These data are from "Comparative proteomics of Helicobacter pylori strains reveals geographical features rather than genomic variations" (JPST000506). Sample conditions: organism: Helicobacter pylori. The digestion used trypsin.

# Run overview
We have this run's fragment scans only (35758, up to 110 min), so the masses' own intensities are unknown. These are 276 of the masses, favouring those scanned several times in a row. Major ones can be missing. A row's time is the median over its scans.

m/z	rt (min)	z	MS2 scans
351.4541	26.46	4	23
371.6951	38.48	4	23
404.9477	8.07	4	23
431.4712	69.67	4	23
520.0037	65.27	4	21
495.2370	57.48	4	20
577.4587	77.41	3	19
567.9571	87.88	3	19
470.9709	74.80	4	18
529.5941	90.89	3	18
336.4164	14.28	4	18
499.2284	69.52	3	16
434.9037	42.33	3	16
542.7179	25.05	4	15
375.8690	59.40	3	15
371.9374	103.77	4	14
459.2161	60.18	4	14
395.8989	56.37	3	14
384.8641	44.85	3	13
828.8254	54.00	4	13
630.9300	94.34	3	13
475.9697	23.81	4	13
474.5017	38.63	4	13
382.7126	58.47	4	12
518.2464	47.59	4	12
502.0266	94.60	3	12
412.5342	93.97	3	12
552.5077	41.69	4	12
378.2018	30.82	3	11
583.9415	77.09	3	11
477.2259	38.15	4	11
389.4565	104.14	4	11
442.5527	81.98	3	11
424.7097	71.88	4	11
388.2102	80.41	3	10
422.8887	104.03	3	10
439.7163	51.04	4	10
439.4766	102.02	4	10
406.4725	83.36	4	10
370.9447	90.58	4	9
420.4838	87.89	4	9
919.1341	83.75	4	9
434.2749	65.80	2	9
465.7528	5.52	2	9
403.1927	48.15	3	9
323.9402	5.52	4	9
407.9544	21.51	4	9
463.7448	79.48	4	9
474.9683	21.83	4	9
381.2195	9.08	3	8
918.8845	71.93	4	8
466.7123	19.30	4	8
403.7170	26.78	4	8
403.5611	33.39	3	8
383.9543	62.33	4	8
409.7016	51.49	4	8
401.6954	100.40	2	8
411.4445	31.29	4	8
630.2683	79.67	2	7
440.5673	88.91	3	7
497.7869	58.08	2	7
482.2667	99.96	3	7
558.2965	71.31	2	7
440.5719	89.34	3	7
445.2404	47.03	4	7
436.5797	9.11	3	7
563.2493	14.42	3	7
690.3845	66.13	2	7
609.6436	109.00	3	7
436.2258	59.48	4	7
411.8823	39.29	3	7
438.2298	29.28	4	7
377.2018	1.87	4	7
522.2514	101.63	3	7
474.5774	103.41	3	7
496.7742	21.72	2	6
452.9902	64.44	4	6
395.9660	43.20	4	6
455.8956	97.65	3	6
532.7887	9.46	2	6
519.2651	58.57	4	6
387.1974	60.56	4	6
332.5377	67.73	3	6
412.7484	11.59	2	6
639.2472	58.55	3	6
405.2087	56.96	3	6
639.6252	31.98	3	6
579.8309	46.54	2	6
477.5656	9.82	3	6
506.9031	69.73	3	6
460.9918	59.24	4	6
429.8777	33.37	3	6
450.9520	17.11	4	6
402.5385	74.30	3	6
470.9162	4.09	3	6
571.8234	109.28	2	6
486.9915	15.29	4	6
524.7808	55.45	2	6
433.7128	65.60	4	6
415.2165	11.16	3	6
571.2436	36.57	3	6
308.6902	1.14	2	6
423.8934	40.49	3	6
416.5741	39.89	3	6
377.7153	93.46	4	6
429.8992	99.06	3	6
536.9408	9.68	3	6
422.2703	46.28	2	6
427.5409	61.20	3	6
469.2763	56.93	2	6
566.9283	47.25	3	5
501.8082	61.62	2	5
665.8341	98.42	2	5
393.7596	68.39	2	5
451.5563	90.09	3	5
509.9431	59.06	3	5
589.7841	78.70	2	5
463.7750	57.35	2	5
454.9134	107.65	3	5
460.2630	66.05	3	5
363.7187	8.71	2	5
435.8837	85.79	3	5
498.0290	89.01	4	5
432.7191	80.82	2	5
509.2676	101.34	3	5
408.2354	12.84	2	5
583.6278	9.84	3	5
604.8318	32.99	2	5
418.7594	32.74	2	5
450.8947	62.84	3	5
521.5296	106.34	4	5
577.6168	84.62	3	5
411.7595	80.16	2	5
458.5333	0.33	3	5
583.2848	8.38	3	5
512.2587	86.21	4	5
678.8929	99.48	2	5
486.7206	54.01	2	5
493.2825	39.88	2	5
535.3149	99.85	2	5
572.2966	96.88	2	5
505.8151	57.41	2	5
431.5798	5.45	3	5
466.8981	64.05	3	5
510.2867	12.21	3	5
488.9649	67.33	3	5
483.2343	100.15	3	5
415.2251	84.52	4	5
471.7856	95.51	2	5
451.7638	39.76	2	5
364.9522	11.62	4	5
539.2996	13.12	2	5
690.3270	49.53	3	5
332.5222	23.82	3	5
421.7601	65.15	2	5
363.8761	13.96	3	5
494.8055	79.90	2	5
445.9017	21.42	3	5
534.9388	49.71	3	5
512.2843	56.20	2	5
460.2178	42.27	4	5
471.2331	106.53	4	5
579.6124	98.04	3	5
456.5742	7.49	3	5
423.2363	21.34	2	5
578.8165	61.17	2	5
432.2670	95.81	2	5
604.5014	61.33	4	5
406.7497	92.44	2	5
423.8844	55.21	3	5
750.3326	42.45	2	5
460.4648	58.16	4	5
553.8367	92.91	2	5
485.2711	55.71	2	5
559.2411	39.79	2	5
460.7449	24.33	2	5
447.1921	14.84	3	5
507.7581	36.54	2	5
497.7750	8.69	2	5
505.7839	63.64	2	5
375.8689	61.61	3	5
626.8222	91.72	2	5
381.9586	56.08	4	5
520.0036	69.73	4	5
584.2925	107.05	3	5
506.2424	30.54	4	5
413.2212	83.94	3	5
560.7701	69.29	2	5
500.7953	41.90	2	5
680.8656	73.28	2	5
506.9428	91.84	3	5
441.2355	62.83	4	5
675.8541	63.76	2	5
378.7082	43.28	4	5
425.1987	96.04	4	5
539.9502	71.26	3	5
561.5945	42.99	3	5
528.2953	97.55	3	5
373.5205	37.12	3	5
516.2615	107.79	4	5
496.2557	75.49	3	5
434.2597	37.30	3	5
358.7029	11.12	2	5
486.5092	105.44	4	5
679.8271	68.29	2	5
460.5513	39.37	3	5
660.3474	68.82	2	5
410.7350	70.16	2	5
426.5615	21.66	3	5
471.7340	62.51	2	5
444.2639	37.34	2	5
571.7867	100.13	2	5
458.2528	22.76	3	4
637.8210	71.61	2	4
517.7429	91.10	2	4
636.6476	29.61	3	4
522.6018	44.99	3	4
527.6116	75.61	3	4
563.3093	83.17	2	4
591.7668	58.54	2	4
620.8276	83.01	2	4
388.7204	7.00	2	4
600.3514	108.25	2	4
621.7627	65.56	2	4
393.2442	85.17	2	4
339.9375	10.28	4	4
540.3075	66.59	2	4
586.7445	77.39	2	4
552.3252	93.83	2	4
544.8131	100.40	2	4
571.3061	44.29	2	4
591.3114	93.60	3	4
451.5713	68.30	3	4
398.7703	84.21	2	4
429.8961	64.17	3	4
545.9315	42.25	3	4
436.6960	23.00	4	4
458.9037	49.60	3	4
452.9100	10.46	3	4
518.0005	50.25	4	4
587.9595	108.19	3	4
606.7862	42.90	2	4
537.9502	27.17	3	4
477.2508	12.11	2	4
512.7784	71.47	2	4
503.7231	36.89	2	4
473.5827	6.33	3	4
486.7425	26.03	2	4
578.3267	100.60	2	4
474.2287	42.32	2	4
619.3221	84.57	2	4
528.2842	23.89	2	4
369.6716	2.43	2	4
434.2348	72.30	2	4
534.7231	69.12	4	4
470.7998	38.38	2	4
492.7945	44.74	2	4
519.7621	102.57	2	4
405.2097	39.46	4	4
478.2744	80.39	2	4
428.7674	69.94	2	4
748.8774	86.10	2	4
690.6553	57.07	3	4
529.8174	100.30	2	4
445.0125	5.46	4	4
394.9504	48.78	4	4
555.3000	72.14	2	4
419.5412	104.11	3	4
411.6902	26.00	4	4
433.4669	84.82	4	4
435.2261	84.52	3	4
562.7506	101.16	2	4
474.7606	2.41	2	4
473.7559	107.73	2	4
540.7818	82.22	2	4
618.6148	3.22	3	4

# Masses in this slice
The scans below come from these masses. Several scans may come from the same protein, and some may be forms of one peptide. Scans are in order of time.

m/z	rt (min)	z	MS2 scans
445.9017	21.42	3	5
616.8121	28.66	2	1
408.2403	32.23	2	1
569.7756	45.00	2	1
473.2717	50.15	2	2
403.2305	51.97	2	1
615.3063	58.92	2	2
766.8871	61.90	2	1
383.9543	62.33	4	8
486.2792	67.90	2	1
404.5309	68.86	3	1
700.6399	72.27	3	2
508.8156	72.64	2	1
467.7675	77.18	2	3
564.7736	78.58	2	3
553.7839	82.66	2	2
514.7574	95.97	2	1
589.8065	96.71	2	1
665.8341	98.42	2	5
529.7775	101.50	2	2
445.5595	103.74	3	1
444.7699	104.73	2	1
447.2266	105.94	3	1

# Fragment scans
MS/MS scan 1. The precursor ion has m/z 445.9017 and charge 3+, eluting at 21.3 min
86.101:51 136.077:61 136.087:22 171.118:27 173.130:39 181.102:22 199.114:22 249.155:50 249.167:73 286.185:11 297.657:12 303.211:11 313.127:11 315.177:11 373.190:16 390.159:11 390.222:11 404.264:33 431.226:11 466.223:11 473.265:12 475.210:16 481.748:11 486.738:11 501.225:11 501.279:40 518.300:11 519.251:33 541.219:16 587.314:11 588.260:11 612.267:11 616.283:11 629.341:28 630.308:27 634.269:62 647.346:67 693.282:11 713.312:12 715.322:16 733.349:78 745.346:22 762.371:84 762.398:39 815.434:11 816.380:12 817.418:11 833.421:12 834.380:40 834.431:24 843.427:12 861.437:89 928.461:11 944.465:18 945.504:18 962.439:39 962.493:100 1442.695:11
Peak identities:
Imm-Y 136.077
a2 249.155
y2-NH3 286.185
y2 303.211
y5-H2O 2+ 315.177
y3 404.264
y7 2+ 431.226
y8 2+ 481.748
y4-NH3 501.279
y4 518.300
y5-H2O 629.341
y5 647.346
y6-NH3 745.346
y6 762.371
y7-H2O 843.427
y7 861.437
y8-H2O 944.465
y8 962.493
Top candidate: IYPTVDENTRK
How sure: 99%
Source protein: Efflux transporter periplasmic adaptor subunit (C2R92_08160, A0A2T6SKH9)

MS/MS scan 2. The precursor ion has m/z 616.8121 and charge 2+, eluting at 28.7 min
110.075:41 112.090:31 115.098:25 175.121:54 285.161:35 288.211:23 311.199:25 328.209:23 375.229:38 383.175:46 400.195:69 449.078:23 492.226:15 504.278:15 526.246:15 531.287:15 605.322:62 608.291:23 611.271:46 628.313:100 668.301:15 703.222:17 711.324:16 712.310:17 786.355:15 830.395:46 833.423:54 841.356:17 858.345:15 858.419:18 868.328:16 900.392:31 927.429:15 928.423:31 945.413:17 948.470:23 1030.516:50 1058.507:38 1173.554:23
Peak identities:
y1 175.121
y3 375.229
b3-NH3 383.175
b3 400.195
y4 504.278
y5 605.322
precursor-NH3 2+ 608.291
b5-NH3 611.271
b5 628.313
y7 833.423
b7-NH3 841.356
b8-H2O 927.429
b8 945.413
y8 948.470
a9 1030.516
b9 1058.507
Top candidate: RQDLDTESLR
How sure: 99%
Source protein: Porphobilinogen deaminase (hemC, P56140)

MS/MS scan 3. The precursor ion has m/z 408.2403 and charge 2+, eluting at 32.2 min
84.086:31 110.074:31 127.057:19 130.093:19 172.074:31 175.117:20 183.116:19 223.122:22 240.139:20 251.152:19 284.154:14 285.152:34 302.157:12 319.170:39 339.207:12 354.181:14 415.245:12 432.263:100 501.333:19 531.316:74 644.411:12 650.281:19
Peak identities:
b2 172.074
y1 175.117
b3 285.152
y3 319.170
y4 432.263
y5 531.316
y6 644.411
Top candidate: GNLVIGSR
How sure: 99%
Source protein: Porphobilinogen deaminase (hemC, P56140)

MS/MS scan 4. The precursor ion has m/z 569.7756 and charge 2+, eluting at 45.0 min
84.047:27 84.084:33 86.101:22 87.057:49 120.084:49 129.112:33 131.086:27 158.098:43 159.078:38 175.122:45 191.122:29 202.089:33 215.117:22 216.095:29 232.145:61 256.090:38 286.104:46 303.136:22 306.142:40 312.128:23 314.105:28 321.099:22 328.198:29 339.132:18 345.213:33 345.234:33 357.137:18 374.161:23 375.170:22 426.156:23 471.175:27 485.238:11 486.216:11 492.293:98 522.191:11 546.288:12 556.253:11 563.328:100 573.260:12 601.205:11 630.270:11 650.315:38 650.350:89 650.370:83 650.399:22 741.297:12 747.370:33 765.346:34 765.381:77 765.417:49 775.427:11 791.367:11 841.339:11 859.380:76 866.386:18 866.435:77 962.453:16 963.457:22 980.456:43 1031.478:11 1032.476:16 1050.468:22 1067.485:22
Peak identities:
Imm-R 129.112
b2 159.078
y1 175.122
y2-NH3 215.117
b3-NH3 256.090
int(SAF) 306.142
y3-NH3 328.198
b4-NH3 357.137
b4 374.161
b5-H2O 471.175
y4 492.293
y5 563.328
y6 650.370
y7-H2O 747.370
y7 765.381
y8 866.435
y9-H2O 962.453
y9-NH3 963.457
y10-NH3 1050.468
Top candidate: ASNTDSAFIGR
How sure: 99%
Source protein: a variant or close relative of Aspartate-semialdehyde dehydrogenase (asd, A0AAD1DAR9)

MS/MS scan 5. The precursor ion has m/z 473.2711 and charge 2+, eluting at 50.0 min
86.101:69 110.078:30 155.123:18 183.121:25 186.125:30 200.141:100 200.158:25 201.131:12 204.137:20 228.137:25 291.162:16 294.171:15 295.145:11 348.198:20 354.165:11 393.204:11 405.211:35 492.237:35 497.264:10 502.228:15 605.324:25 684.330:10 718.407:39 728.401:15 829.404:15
Peak identities:
y2-H2O 186.125
a2 200.141
y2 204.137
b2 228.137
y3 291.162
y5 405.211
y6 492.237
y7 605.324
y8 718.407
Top candidate: NILLSGGSGK
How sure: 99%
Source protein: mannose-1-phosphate guanylyltransferase (HG562_00220, A0AAE7TRU3)

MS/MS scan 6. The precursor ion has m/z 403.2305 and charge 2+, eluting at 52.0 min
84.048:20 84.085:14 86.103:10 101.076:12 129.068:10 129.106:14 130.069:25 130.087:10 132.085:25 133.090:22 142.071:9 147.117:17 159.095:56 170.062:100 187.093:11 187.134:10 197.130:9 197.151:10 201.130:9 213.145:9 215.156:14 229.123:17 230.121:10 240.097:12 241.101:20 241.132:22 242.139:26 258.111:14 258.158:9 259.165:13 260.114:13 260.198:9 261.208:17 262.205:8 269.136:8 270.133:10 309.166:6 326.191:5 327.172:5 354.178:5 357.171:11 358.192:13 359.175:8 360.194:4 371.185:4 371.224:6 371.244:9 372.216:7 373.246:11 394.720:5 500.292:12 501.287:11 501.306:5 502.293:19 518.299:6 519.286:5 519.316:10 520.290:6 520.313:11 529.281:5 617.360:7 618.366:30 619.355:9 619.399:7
Peak identities: -
Top candidate: no reliable match

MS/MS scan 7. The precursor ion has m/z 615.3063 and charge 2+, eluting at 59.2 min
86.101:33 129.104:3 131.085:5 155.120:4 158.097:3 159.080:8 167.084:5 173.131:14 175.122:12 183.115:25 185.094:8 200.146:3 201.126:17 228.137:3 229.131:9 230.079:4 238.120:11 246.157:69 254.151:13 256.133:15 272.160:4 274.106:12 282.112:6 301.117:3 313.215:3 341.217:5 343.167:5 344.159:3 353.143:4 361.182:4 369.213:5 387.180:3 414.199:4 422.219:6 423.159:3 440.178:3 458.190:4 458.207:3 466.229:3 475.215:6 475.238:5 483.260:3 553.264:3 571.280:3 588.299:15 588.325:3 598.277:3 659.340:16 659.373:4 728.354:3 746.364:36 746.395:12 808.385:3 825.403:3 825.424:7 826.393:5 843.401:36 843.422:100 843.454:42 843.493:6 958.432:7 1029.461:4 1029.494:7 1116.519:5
Peak identities:
a2 173.131
y1 175.122
b2-H2O 183.115
b2 201.126
y2-NH3 229.131
int(ND) 230.079
y2 246.157
b3-H2O 254.151
b3 272.160
y3-H2O 343.167
y3-NH3 344.159
y3 361.182
int(PSAI) 369.213
b4 387.180
int(AIND) 414.199
y8 2+ 422.219
y4-NH3 458.207
b5-H2O 466.229
b6-H2O 553.264
b6 571.280
y5 588.299
int(PSAIND) 598.277
y6 659.340
y8-H2O 825.424
y8-NH3 826.393
y8 843.422
y10 1029.494
y11 1116.519
Top candidate: LSADPSAINDAR
How sure: 99%
Source protein: SabA N-terminal extracellular adhesion domain-containing protein (B0X41_03005, A0AB36KDY2)

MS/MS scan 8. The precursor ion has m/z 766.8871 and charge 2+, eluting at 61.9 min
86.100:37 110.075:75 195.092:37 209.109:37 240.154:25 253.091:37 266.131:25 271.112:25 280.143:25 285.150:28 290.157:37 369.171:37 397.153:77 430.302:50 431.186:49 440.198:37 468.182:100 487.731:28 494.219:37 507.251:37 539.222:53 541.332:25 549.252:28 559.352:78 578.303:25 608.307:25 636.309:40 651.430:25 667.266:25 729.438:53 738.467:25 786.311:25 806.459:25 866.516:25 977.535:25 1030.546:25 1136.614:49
Peak identities:
Imm-L/I 86.100
int(HAA) 280.143
b4 397.153
y4 430.302
b9 2+ 431.186
b5 468.182
b10 2+ 487.731
b6 539.222
y5-H2O 541.332
y5 559.352
y7 729.438
y8 866.516
y9-NH3 977.535
Top candidate: GSDHAAQHGIELGLK
How sure: 99%
Source protein: SabA N-terminal extracellular adhesion domain-containing protein (B0X41_03005, A0AB36KDY2)

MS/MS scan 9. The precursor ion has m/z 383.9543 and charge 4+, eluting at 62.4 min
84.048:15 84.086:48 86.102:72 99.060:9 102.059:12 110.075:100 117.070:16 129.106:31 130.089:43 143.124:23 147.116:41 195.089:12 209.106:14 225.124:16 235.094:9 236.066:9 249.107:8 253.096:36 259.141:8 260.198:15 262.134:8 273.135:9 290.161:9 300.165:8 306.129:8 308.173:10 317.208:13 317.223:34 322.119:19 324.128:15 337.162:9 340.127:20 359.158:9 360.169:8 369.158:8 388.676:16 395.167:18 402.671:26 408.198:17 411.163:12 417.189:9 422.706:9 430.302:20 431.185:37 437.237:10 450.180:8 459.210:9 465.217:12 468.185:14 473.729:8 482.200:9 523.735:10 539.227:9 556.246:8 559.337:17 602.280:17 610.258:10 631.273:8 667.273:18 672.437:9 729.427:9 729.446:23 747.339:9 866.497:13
The same neutral mass as scan 8, at another charge and at about the same time. Shared peaks include scan 8's b5, b6, b9 2+, y4, y7 and y8.
Peak identities:
y1 147.116
y2 260.198
int(HGI) 308.173
y3 317.223
int(DHA) 324.128
int(AQH) 337.162
int(SDH) 340.127
int(DHAA) 395.167
b8 2+ 402.671
int(HAAQ) 408.198
int(SDHA) 411.163
y4 430.302
b9 2+ 431.185
b5-H2O 450.180
b5 468.185
b6 539.227
y5 559.337
b7 667.273
y6 672.437
y7 729.446
y8 866.497
Top candidate: GSDHAAQHGIELGLK
How sure: 99%
Source protein: SabA N-terminal extracellular adhesion domain-containing protein (B0X41_03005, A0AB36KDY2)

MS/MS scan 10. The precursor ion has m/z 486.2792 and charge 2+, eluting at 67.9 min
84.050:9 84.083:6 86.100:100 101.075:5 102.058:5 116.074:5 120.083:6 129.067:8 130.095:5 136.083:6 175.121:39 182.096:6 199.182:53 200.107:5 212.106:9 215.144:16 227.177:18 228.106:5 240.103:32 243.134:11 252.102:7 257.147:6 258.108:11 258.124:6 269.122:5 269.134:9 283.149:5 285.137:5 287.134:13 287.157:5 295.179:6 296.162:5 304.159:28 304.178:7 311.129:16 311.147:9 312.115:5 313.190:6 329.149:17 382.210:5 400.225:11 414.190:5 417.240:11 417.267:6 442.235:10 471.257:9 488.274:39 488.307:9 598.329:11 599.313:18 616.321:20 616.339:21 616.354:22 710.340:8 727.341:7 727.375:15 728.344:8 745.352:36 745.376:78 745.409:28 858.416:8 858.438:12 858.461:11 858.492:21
Peak identities:
y1 175.121
a2 199.182
b2 227.177
int(LE) 243.134
int(EQ) 258.108
y2-NH3 287.134
y2 304.159
y3-NH3 400.225
y3 417.240
y4-NH3 471.257
y4 488.274
y5-H2O 598.329
y5-NH3 599.313
y5 616.339
y6-H2O 727.375
y6-NH3 728.344
y6 745.376
y7 858.461
Top candidate: LLEQAIER
How sure: 99%
Source protein: YifB family Mg chelatase-like AAA ATPase (F7218_04555, A0A7K1P0C2)

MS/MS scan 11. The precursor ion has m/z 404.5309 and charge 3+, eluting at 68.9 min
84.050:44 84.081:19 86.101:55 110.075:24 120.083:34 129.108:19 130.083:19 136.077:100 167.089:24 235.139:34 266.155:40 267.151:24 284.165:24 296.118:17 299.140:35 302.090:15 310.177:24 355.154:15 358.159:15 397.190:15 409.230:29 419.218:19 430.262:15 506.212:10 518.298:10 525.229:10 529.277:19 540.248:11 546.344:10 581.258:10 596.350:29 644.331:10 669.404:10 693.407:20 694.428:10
Peak identities: -
Top candidate: none found

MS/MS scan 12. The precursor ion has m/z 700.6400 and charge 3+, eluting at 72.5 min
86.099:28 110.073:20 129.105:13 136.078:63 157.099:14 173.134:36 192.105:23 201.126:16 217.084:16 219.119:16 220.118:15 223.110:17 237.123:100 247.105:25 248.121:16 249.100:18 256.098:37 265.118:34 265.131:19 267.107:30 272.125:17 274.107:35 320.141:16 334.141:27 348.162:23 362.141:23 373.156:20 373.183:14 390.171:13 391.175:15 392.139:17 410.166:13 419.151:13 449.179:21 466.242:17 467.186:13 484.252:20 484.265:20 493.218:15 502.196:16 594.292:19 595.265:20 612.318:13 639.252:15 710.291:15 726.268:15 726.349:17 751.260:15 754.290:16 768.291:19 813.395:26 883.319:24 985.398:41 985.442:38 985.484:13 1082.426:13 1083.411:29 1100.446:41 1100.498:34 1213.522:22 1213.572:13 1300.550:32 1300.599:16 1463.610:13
Peak identities:
Imm-L/I 86.099
Imm-H 110.073
a2 129.105
Imm-Y 136.078
b2 157.099
y2-NH3 201.126
b3 272.125
int(GDT) 274.107
y4-H2O 466.242
y4 484.252
y9 2+ 493.218
y5-H2O 594.292
y5 612.318
y6 726.349
y7 813.395
y9 985.442
y10 1100.446
y11 1213.522
y12 1300.599
Top candidate: VGDTYTYSIDGDSNQHEAK
How sure: 99%
Source protein: Efflux transporter periplasmic adaptor subunit (C2R92_08160, A0A2T6SKH9)

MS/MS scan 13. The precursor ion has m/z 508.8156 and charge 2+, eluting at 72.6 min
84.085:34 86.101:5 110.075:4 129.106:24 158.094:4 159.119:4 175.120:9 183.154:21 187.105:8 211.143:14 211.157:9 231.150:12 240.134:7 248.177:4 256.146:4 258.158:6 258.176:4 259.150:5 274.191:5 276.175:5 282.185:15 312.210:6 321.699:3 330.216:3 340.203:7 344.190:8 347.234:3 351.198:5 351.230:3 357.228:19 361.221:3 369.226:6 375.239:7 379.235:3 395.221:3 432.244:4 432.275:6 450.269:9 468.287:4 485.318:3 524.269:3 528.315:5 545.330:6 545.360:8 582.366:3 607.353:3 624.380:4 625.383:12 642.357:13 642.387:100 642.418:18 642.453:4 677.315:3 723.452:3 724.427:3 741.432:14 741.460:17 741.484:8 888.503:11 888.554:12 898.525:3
Peak identities:
y1-NH3 158.094
y1 175.120
a2 248.177
b2-H2O 258.158
y2 274.191
b2 276.175
y6 2+ 321.699
y3-NH3 344.190
b3-H2O 357.228
y3 361.221
b3 375.239
y5-NH3 528.315
y5 545.330
y6-H2O 624.380
y6 642.387
y7-H2O 723.452
y7-NH3 724.427
y7 741.460
Top candidate: KFVPLASVR
How sure: 99%
Source protein: Aspartate-semialdehyde dehydrogenase (asd, A0AAD1DAR9)

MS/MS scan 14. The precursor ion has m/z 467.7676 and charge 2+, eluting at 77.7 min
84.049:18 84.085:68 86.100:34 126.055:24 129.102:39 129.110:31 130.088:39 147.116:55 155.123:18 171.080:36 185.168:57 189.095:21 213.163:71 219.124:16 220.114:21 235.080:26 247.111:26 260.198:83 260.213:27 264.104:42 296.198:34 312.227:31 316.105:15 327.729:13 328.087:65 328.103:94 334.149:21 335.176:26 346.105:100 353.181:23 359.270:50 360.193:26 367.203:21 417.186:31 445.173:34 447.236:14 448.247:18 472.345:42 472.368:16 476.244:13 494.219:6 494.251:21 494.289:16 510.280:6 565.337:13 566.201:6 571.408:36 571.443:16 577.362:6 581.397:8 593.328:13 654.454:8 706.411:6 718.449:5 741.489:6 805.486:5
Peak identities:
y1-H2O 129.102
y1-NH3 130.088
y2 260.198
int(VLV) 312.227
b3-H2O 346.105
y3 359.270
int(M[Oxidation]VL) 360.193
b4-H2O 445.173
y4 472.345
y5 571.408
y6-CH4SO 654.454
y6 718.449
y7-CH4SO 741.489
y7 805.486
Top candidate: ESM[Oxidation]VLVLK
How sure: 99%
Source protein: Large ribosomal subunit protein uL3 (rplC, P56031)

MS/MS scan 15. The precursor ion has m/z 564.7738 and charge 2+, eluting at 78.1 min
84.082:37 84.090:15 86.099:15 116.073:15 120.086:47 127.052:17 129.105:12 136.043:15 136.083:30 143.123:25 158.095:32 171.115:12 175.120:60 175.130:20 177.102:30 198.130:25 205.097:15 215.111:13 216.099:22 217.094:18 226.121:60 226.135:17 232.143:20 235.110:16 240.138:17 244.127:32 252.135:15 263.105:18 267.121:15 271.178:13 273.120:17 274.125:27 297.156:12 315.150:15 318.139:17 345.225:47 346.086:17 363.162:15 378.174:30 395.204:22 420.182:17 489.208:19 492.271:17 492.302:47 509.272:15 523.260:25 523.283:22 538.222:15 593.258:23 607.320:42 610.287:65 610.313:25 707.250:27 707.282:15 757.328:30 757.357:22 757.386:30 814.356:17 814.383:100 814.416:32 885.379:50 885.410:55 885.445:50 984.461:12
Peak identities:
b2-H2O 127.052
y1-NH3 158.095
y1 175.120
y2-NH3 215.111
int(SGA) 216.099
b3-H2O 226.121
y2 232.143
b3 244.127
b4-H2O 297.156
int(AGFS) 363.162
y3-NH3 378.174
y3 395.204
y5 523.260
y6-NH3 593.258
y6 610.287
y7 757.357
y8 814.383
y9 885.410
Top candidate: GSVAGFSGAYGR
How sure: 99%
Source protein: Large ribosomal subunit protein uL3 (rplC, P56031)

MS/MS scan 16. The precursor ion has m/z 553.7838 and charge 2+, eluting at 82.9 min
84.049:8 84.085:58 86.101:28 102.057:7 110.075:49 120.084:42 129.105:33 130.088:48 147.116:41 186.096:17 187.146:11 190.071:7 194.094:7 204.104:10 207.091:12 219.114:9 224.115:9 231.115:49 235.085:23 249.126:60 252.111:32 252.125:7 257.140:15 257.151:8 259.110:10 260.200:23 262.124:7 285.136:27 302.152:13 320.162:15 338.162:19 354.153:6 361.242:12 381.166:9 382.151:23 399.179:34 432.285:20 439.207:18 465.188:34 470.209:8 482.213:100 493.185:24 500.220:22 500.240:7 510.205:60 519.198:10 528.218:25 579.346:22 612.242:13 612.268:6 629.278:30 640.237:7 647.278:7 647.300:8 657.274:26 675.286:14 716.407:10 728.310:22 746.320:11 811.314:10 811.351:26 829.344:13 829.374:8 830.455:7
Peak identities:
y1-NH3 130.088
a2 249.126
b2-H2O 259.110
y2 260.200
int(FAT) 320.162
y3 361.242
int(FNH) 399.179
y4 432.285
int(NHFA) 470.209
a4 500.220
b4-H2O 510.205
b4 528.218
y5 579.346
b5-H2O 657.274
b5 675.286
y6 716.407
b6-H2O 728.310
b6 746.320
b7-H2O 829.374
y7 830.455
Top candidate: EFNHFATLK
How sure: 99%
Source protein: Large ribosomal subunit protein uL3 (rplC, P56031)

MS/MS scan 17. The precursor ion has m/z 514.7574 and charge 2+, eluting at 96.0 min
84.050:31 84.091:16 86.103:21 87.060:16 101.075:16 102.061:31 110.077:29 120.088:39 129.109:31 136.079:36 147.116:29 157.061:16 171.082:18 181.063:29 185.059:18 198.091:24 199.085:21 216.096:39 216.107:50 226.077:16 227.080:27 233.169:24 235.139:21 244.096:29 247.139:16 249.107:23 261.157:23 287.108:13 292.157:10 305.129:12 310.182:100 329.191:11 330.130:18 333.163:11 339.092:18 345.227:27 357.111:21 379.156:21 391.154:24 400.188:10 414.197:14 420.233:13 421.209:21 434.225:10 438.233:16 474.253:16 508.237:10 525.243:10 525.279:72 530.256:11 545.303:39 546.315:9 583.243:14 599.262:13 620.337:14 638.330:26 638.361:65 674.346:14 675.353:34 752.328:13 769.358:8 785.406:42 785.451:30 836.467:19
Peak identities:
a2 216.096
b2 244.096
y2 310.182
b3 391.154
y3-NH3 421.209
y3 438.233
y4-NH3 508.237
y5-H2O 620.337
y5 638.361
y6 785.406
Top candidate: NEFLSQYK
How sure: 85%
Close rivals: something else (15%)
Source protein: Alpha-(1,3)-fucosyltransferase (HG562_05210, A0AAE7TRI6)

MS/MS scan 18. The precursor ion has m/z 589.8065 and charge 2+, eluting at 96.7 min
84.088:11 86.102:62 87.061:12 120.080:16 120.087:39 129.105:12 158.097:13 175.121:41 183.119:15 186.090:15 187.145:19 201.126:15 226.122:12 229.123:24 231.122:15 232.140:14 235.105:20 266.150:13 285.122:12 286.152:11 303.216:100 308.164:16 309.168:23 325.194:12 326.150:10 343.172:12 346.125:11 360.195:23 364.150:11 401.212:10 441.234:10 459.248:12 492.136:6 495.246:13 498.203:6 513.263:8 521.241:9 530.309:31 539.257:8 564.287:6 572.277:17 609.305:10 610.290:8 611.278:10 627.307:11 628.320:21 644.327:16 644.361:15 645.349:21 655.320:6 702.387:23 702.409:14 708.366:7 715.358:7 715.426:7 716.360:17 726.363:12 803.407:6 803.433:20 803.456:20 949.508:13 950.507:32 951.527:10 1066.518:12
Peak identities:
Imm-F 120.080
y1 175.121
a2 201.126
y5-H2O 2+ 286.152
y2 303.216
int(DFT) 364.150
y3-NH3 401.212
y5-NH3 572.277
y6 702.387
y7 803.433
y8 950.507
Top candidate: LDFTINGDKR
How sure: 99%
Source protein: SabA N-terminal extracellular adhesion domain-containing protein (B0X41_03005, A0AB36KDY2)

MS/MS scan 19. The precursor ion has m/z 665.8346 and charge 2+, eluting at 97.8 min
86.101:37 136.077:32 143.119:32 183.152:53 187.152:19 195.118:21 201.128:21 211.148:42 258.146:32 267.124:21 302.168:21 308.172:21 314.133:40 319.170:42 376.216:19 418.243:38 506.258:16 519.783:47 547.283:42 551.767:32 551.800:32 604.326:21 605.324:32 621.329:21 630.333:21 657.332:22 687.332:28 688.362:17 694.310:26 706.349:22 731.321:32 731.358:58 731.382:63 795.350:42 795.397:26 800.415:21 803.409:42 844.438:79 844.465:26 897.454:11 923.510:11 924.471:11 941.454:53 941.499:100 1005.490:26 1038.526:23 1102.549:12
Peak identities:
y3 319.170
y4 418.243
y5 547.283
y10 2+ 551.767
precursor-NH3 2+ 657.332
y6 694.310
y7-CH4SO 731.358
y7 795.350
y9-CH4SO 941.499
y9 1005.490
y10 1102.549
Top candidate: LDPPITM[Oxidation]EVSGR
How sure: 45%
Close rivals: LDPPLTM[Oxidation]EVSGR (45%)
These differ only by I and L, which have the same mass.
Source protein: Cell shape-determining protein MreB (mreB, A0A2A6WC03)

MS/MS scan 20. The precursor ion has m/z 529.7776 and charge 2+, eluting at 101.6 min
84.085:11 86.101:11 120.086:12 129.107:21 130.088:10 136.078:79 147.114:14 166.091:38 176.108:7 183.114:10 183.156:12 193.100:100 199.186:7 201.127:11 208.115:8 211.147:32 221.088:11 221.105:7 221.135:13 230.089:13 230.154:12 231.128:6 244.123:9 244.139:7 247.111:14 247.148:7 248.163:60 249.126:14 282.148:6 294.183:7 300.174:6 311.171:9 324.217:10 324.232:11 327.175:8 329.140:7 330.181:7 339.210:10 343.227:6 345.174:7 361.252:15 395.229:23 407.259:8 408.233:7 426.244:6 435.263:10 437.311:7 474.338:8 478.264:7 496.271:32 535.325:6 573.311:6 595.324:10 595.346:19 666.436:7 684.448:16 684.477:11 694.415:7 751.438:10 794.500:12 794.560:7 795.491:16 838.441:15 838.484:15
Peak identities:
y1-NH3 130.088
Imm-Y 136.078
y1 147.114
a2 193.100
b2 221.088
y2-H2O 230.154
y2 248.163
int(TF) 249.126
y3 395.229
y4-H2O 478.264
y4 496.271
y5 595.346
y6 694.415
y7 751.438
Top candidate: GYSGVVTFTK
How sure: 99%
Source protein: Exodeoxyribonuclease III (BB468_07545, A0AB36S204)

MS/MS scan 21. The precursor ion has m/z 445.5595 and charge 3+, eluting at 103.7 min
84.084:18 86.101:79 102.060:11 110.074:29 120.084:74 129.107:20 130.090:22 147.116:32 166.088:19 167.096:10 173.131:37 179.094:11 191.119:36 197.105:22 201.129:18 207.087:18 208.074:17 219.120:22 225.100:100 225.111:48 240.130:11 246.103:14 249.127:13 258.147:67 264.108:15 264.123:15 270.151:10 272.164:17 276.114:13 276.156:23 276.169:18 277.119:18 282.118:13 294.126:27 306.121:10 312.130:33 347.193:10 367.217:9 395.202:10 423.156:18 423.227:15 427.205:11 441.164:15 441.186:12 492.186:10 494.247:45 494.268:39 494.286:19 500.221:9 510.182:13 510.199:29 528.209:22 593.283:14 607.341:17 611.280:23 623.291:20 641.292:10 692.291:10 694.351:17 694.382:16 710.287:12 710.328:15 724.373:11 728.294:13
Peak identities:
Imm-H 110.074
Imm-F 120.084
y1 147.116
a2 197.105
b2-H2O 207.087
b2 225.100
y2-H2O 258.147
int(SIA) 272.164
y2 276.156
b3-H2O 294.126
b3 312.130
y3 423.227
y4 494.268
b5-H2O 510.199
b5 528.209
b6 641.292
y6 694.382
Top candidate: SHSESLSIAFEK
How sure: 99%
Source protein: Aspartate-semialdehyde dehydrogenase (asd, A0AAD1DAR9)

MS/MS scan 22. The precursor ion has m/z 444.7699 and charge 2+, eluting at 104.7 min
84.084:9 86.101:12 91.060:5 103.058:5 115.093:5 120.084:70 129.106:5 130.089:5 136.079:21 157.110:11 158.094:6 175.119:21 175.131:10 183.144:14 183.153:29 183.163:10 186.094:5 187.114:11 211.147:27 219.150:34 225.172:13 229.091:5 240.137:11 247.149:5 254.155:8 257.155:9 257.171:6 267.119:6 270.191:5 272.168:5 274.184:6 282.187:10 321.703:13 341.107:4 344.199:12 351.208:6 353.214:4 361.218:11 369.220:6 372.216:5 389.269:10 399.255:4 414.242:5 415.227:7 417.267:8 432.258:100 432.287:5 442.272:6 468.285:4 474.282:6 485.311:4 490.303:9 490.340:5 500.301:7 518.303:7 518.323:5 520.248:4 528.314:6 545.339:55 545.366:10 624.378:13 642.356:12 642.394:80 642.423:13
Against scan 13, the neutral mass is about 128.09 Da lighter. Shared peaks include scan 13's y1, y2, y3, y5, y6 and y6 2+. Moved by the same mass: that scan's b3 to 247.149 (b2 here).
Peak identities:
y1-H2O 157.110
y1-NH3 158.094
y1 175.119
a2 219.150
b2 247.149
y2 274.184
y6 2+ 321.703
b3 344.199
y3 361.218
y4-H2O 414.242
y4-NH3 415.227
y4 432.258
int(PLASV) 468.285
b5 528.314
y5 545.339
y6-H2O 624.378
y6 642.394
Top candidate: FVPLASVR
How sure: 99%
Source protein: Aspartate-semialdehyde dehydrogenase (asd, A0AAD1DAR9)

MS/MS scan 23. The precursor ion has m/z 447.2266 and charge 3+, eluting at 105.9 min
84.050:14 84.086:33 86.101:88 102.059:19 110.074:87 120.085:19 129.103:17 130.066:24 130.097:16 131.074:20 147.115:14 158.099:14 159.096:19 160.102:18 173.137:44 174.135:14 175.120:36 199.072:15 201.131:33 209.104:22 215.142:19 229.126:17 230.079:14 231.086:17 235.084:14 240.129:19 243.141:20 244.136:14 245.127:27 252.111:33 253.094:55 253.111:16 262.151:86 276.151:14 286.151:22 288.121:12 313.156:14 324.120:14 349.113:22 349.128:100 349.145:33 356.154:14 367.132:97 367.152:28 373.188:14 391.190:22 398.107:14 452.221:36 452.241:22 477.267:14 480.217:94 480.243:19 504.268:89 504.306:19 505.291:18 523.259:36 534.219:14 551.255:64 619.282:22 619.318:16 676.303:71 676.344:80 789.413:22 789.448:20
Peak identities:
Imm-H 110.074
y1 175.120
b2-H2O 235.084
y2-H2O 244.136
y2-NH3 245.127
b2 253.094
y2 262.151
b3-H2O 349.128
b3 367.132
y3-H2O 373.188
y3 391.190
a4 452.221
b4 480.217
y4 504.268
a5 523.259
b5 551.255
y7 789.413
Top candidate: HDNLAIGDLESR
How sure: 99%
Source protein: Laminin subunit alpha-2 (HPATCC43504_01246, A0AAD1DCC2)

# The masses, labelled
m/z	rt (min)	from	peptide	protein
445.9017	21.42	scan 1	IYPTVDENTRK	Efflux transporter periplasmic adaptor subunit (A0A2T6SKH9)
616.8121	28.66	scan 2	RQDLDTESLR	hemC
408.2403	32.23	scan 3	GNLVIGSR	hemC
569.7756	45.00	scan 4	ASNTDSAFIGR	a variant or close relative of asd
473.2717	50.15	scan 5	NILLSGGSGK	mannose-1-phosphate guanylyltransferase (A0AAE7TRU3)
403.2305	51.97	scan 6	unassigned	-
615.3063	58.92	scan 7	LSADPSAINDAR	SabA N-terminal extracellular adhesion domain-containing protein (A0AB36KDY2)
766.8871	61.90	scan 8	GSDHAAQHGIELGLK	SabA N-terminal extracellular adhesion domain-containing protein (A0AB36KDY2)
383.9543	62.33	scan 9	GSDHAAQHGIELGLK	SabA N-terminal extracellular adhesion domain-containing protein (A0AB36KDY2)
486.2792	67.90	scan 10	LLEQAIER	YifB family Mg chelatase-like AAA ATPase (A0A7K1P0C2)
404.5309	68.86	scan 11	unassigned	-
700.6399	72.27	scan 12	VGDTYTYSIDGDSNQHEAK	Efflux transporter periplasmic adaptor subunit (A0A2T6SKH9)
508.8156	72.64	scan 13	KFVPLASVR	asd
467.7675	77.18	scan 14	ESM[Oxidation]VLVLK	rplC
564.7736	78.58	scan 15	GSVAGFSGAYGR	rplC
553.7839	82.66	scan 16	EFNHFATLK	rplC
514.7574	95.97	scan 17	NEFLSQYK	Alpha-(1,3)-fucosyltransferase (A0AAE7TRI6)
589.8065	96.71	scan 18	LDFTINGDKR	SabA N-terminal extracellular adhesion domain-containing protein (A0AB36KDY2)
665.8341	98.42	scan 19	LDPPITM[Oxidation]EVSGR (I or L uncertain)	mreB
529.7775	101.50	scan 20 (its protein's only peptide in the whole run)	GYSGVVTFTK	Exodeoxyribonuclease III (A0AB36S204) (rests on one peptide)
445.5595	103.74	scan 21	SHSESLSIAFEK	asd
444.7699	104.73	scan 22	FVPLASVR	asd
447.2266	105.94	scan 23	HDNLAIGDLESR	Laminin subunit alpha-2 (A0AAD1DCC2)

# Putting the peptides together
- Scans 1 and 12: 2 peptides of Efflux transporter periplasmic adaptor subunit (C2R92_08160, A0A2T6SKH9). These scans cover residues 178-196 and 200-210 of its 234 residues.
- Scans 2 and 3: 2 peptides of Porphobilinogen deaminase (hemC, P56140). These scans cover residues 2-9 and 137-146 of its 306 residues.
- Scans 4, 13, 21 and 22: 4 peptides of Aspartate-semialdehyde dehydrogenase (asd, A0AAD1DAR9) or of its close relatives.
- Scans 7, 8, 9 and 18: 3 peptides of SabA N-terminal extracellular adhesion domain-containing protein (B0X41_03005, A0AB36KDY2). These scans cover residues 69-80, 203-212 and 660-674 of its 706 residues.
- Scans 14, 15 and 16: 3 peptides of Large ribosomal subunit protein uL3 (rplC, P56031). These scans cover residues 65-73 and 168-187 of its 191 residues.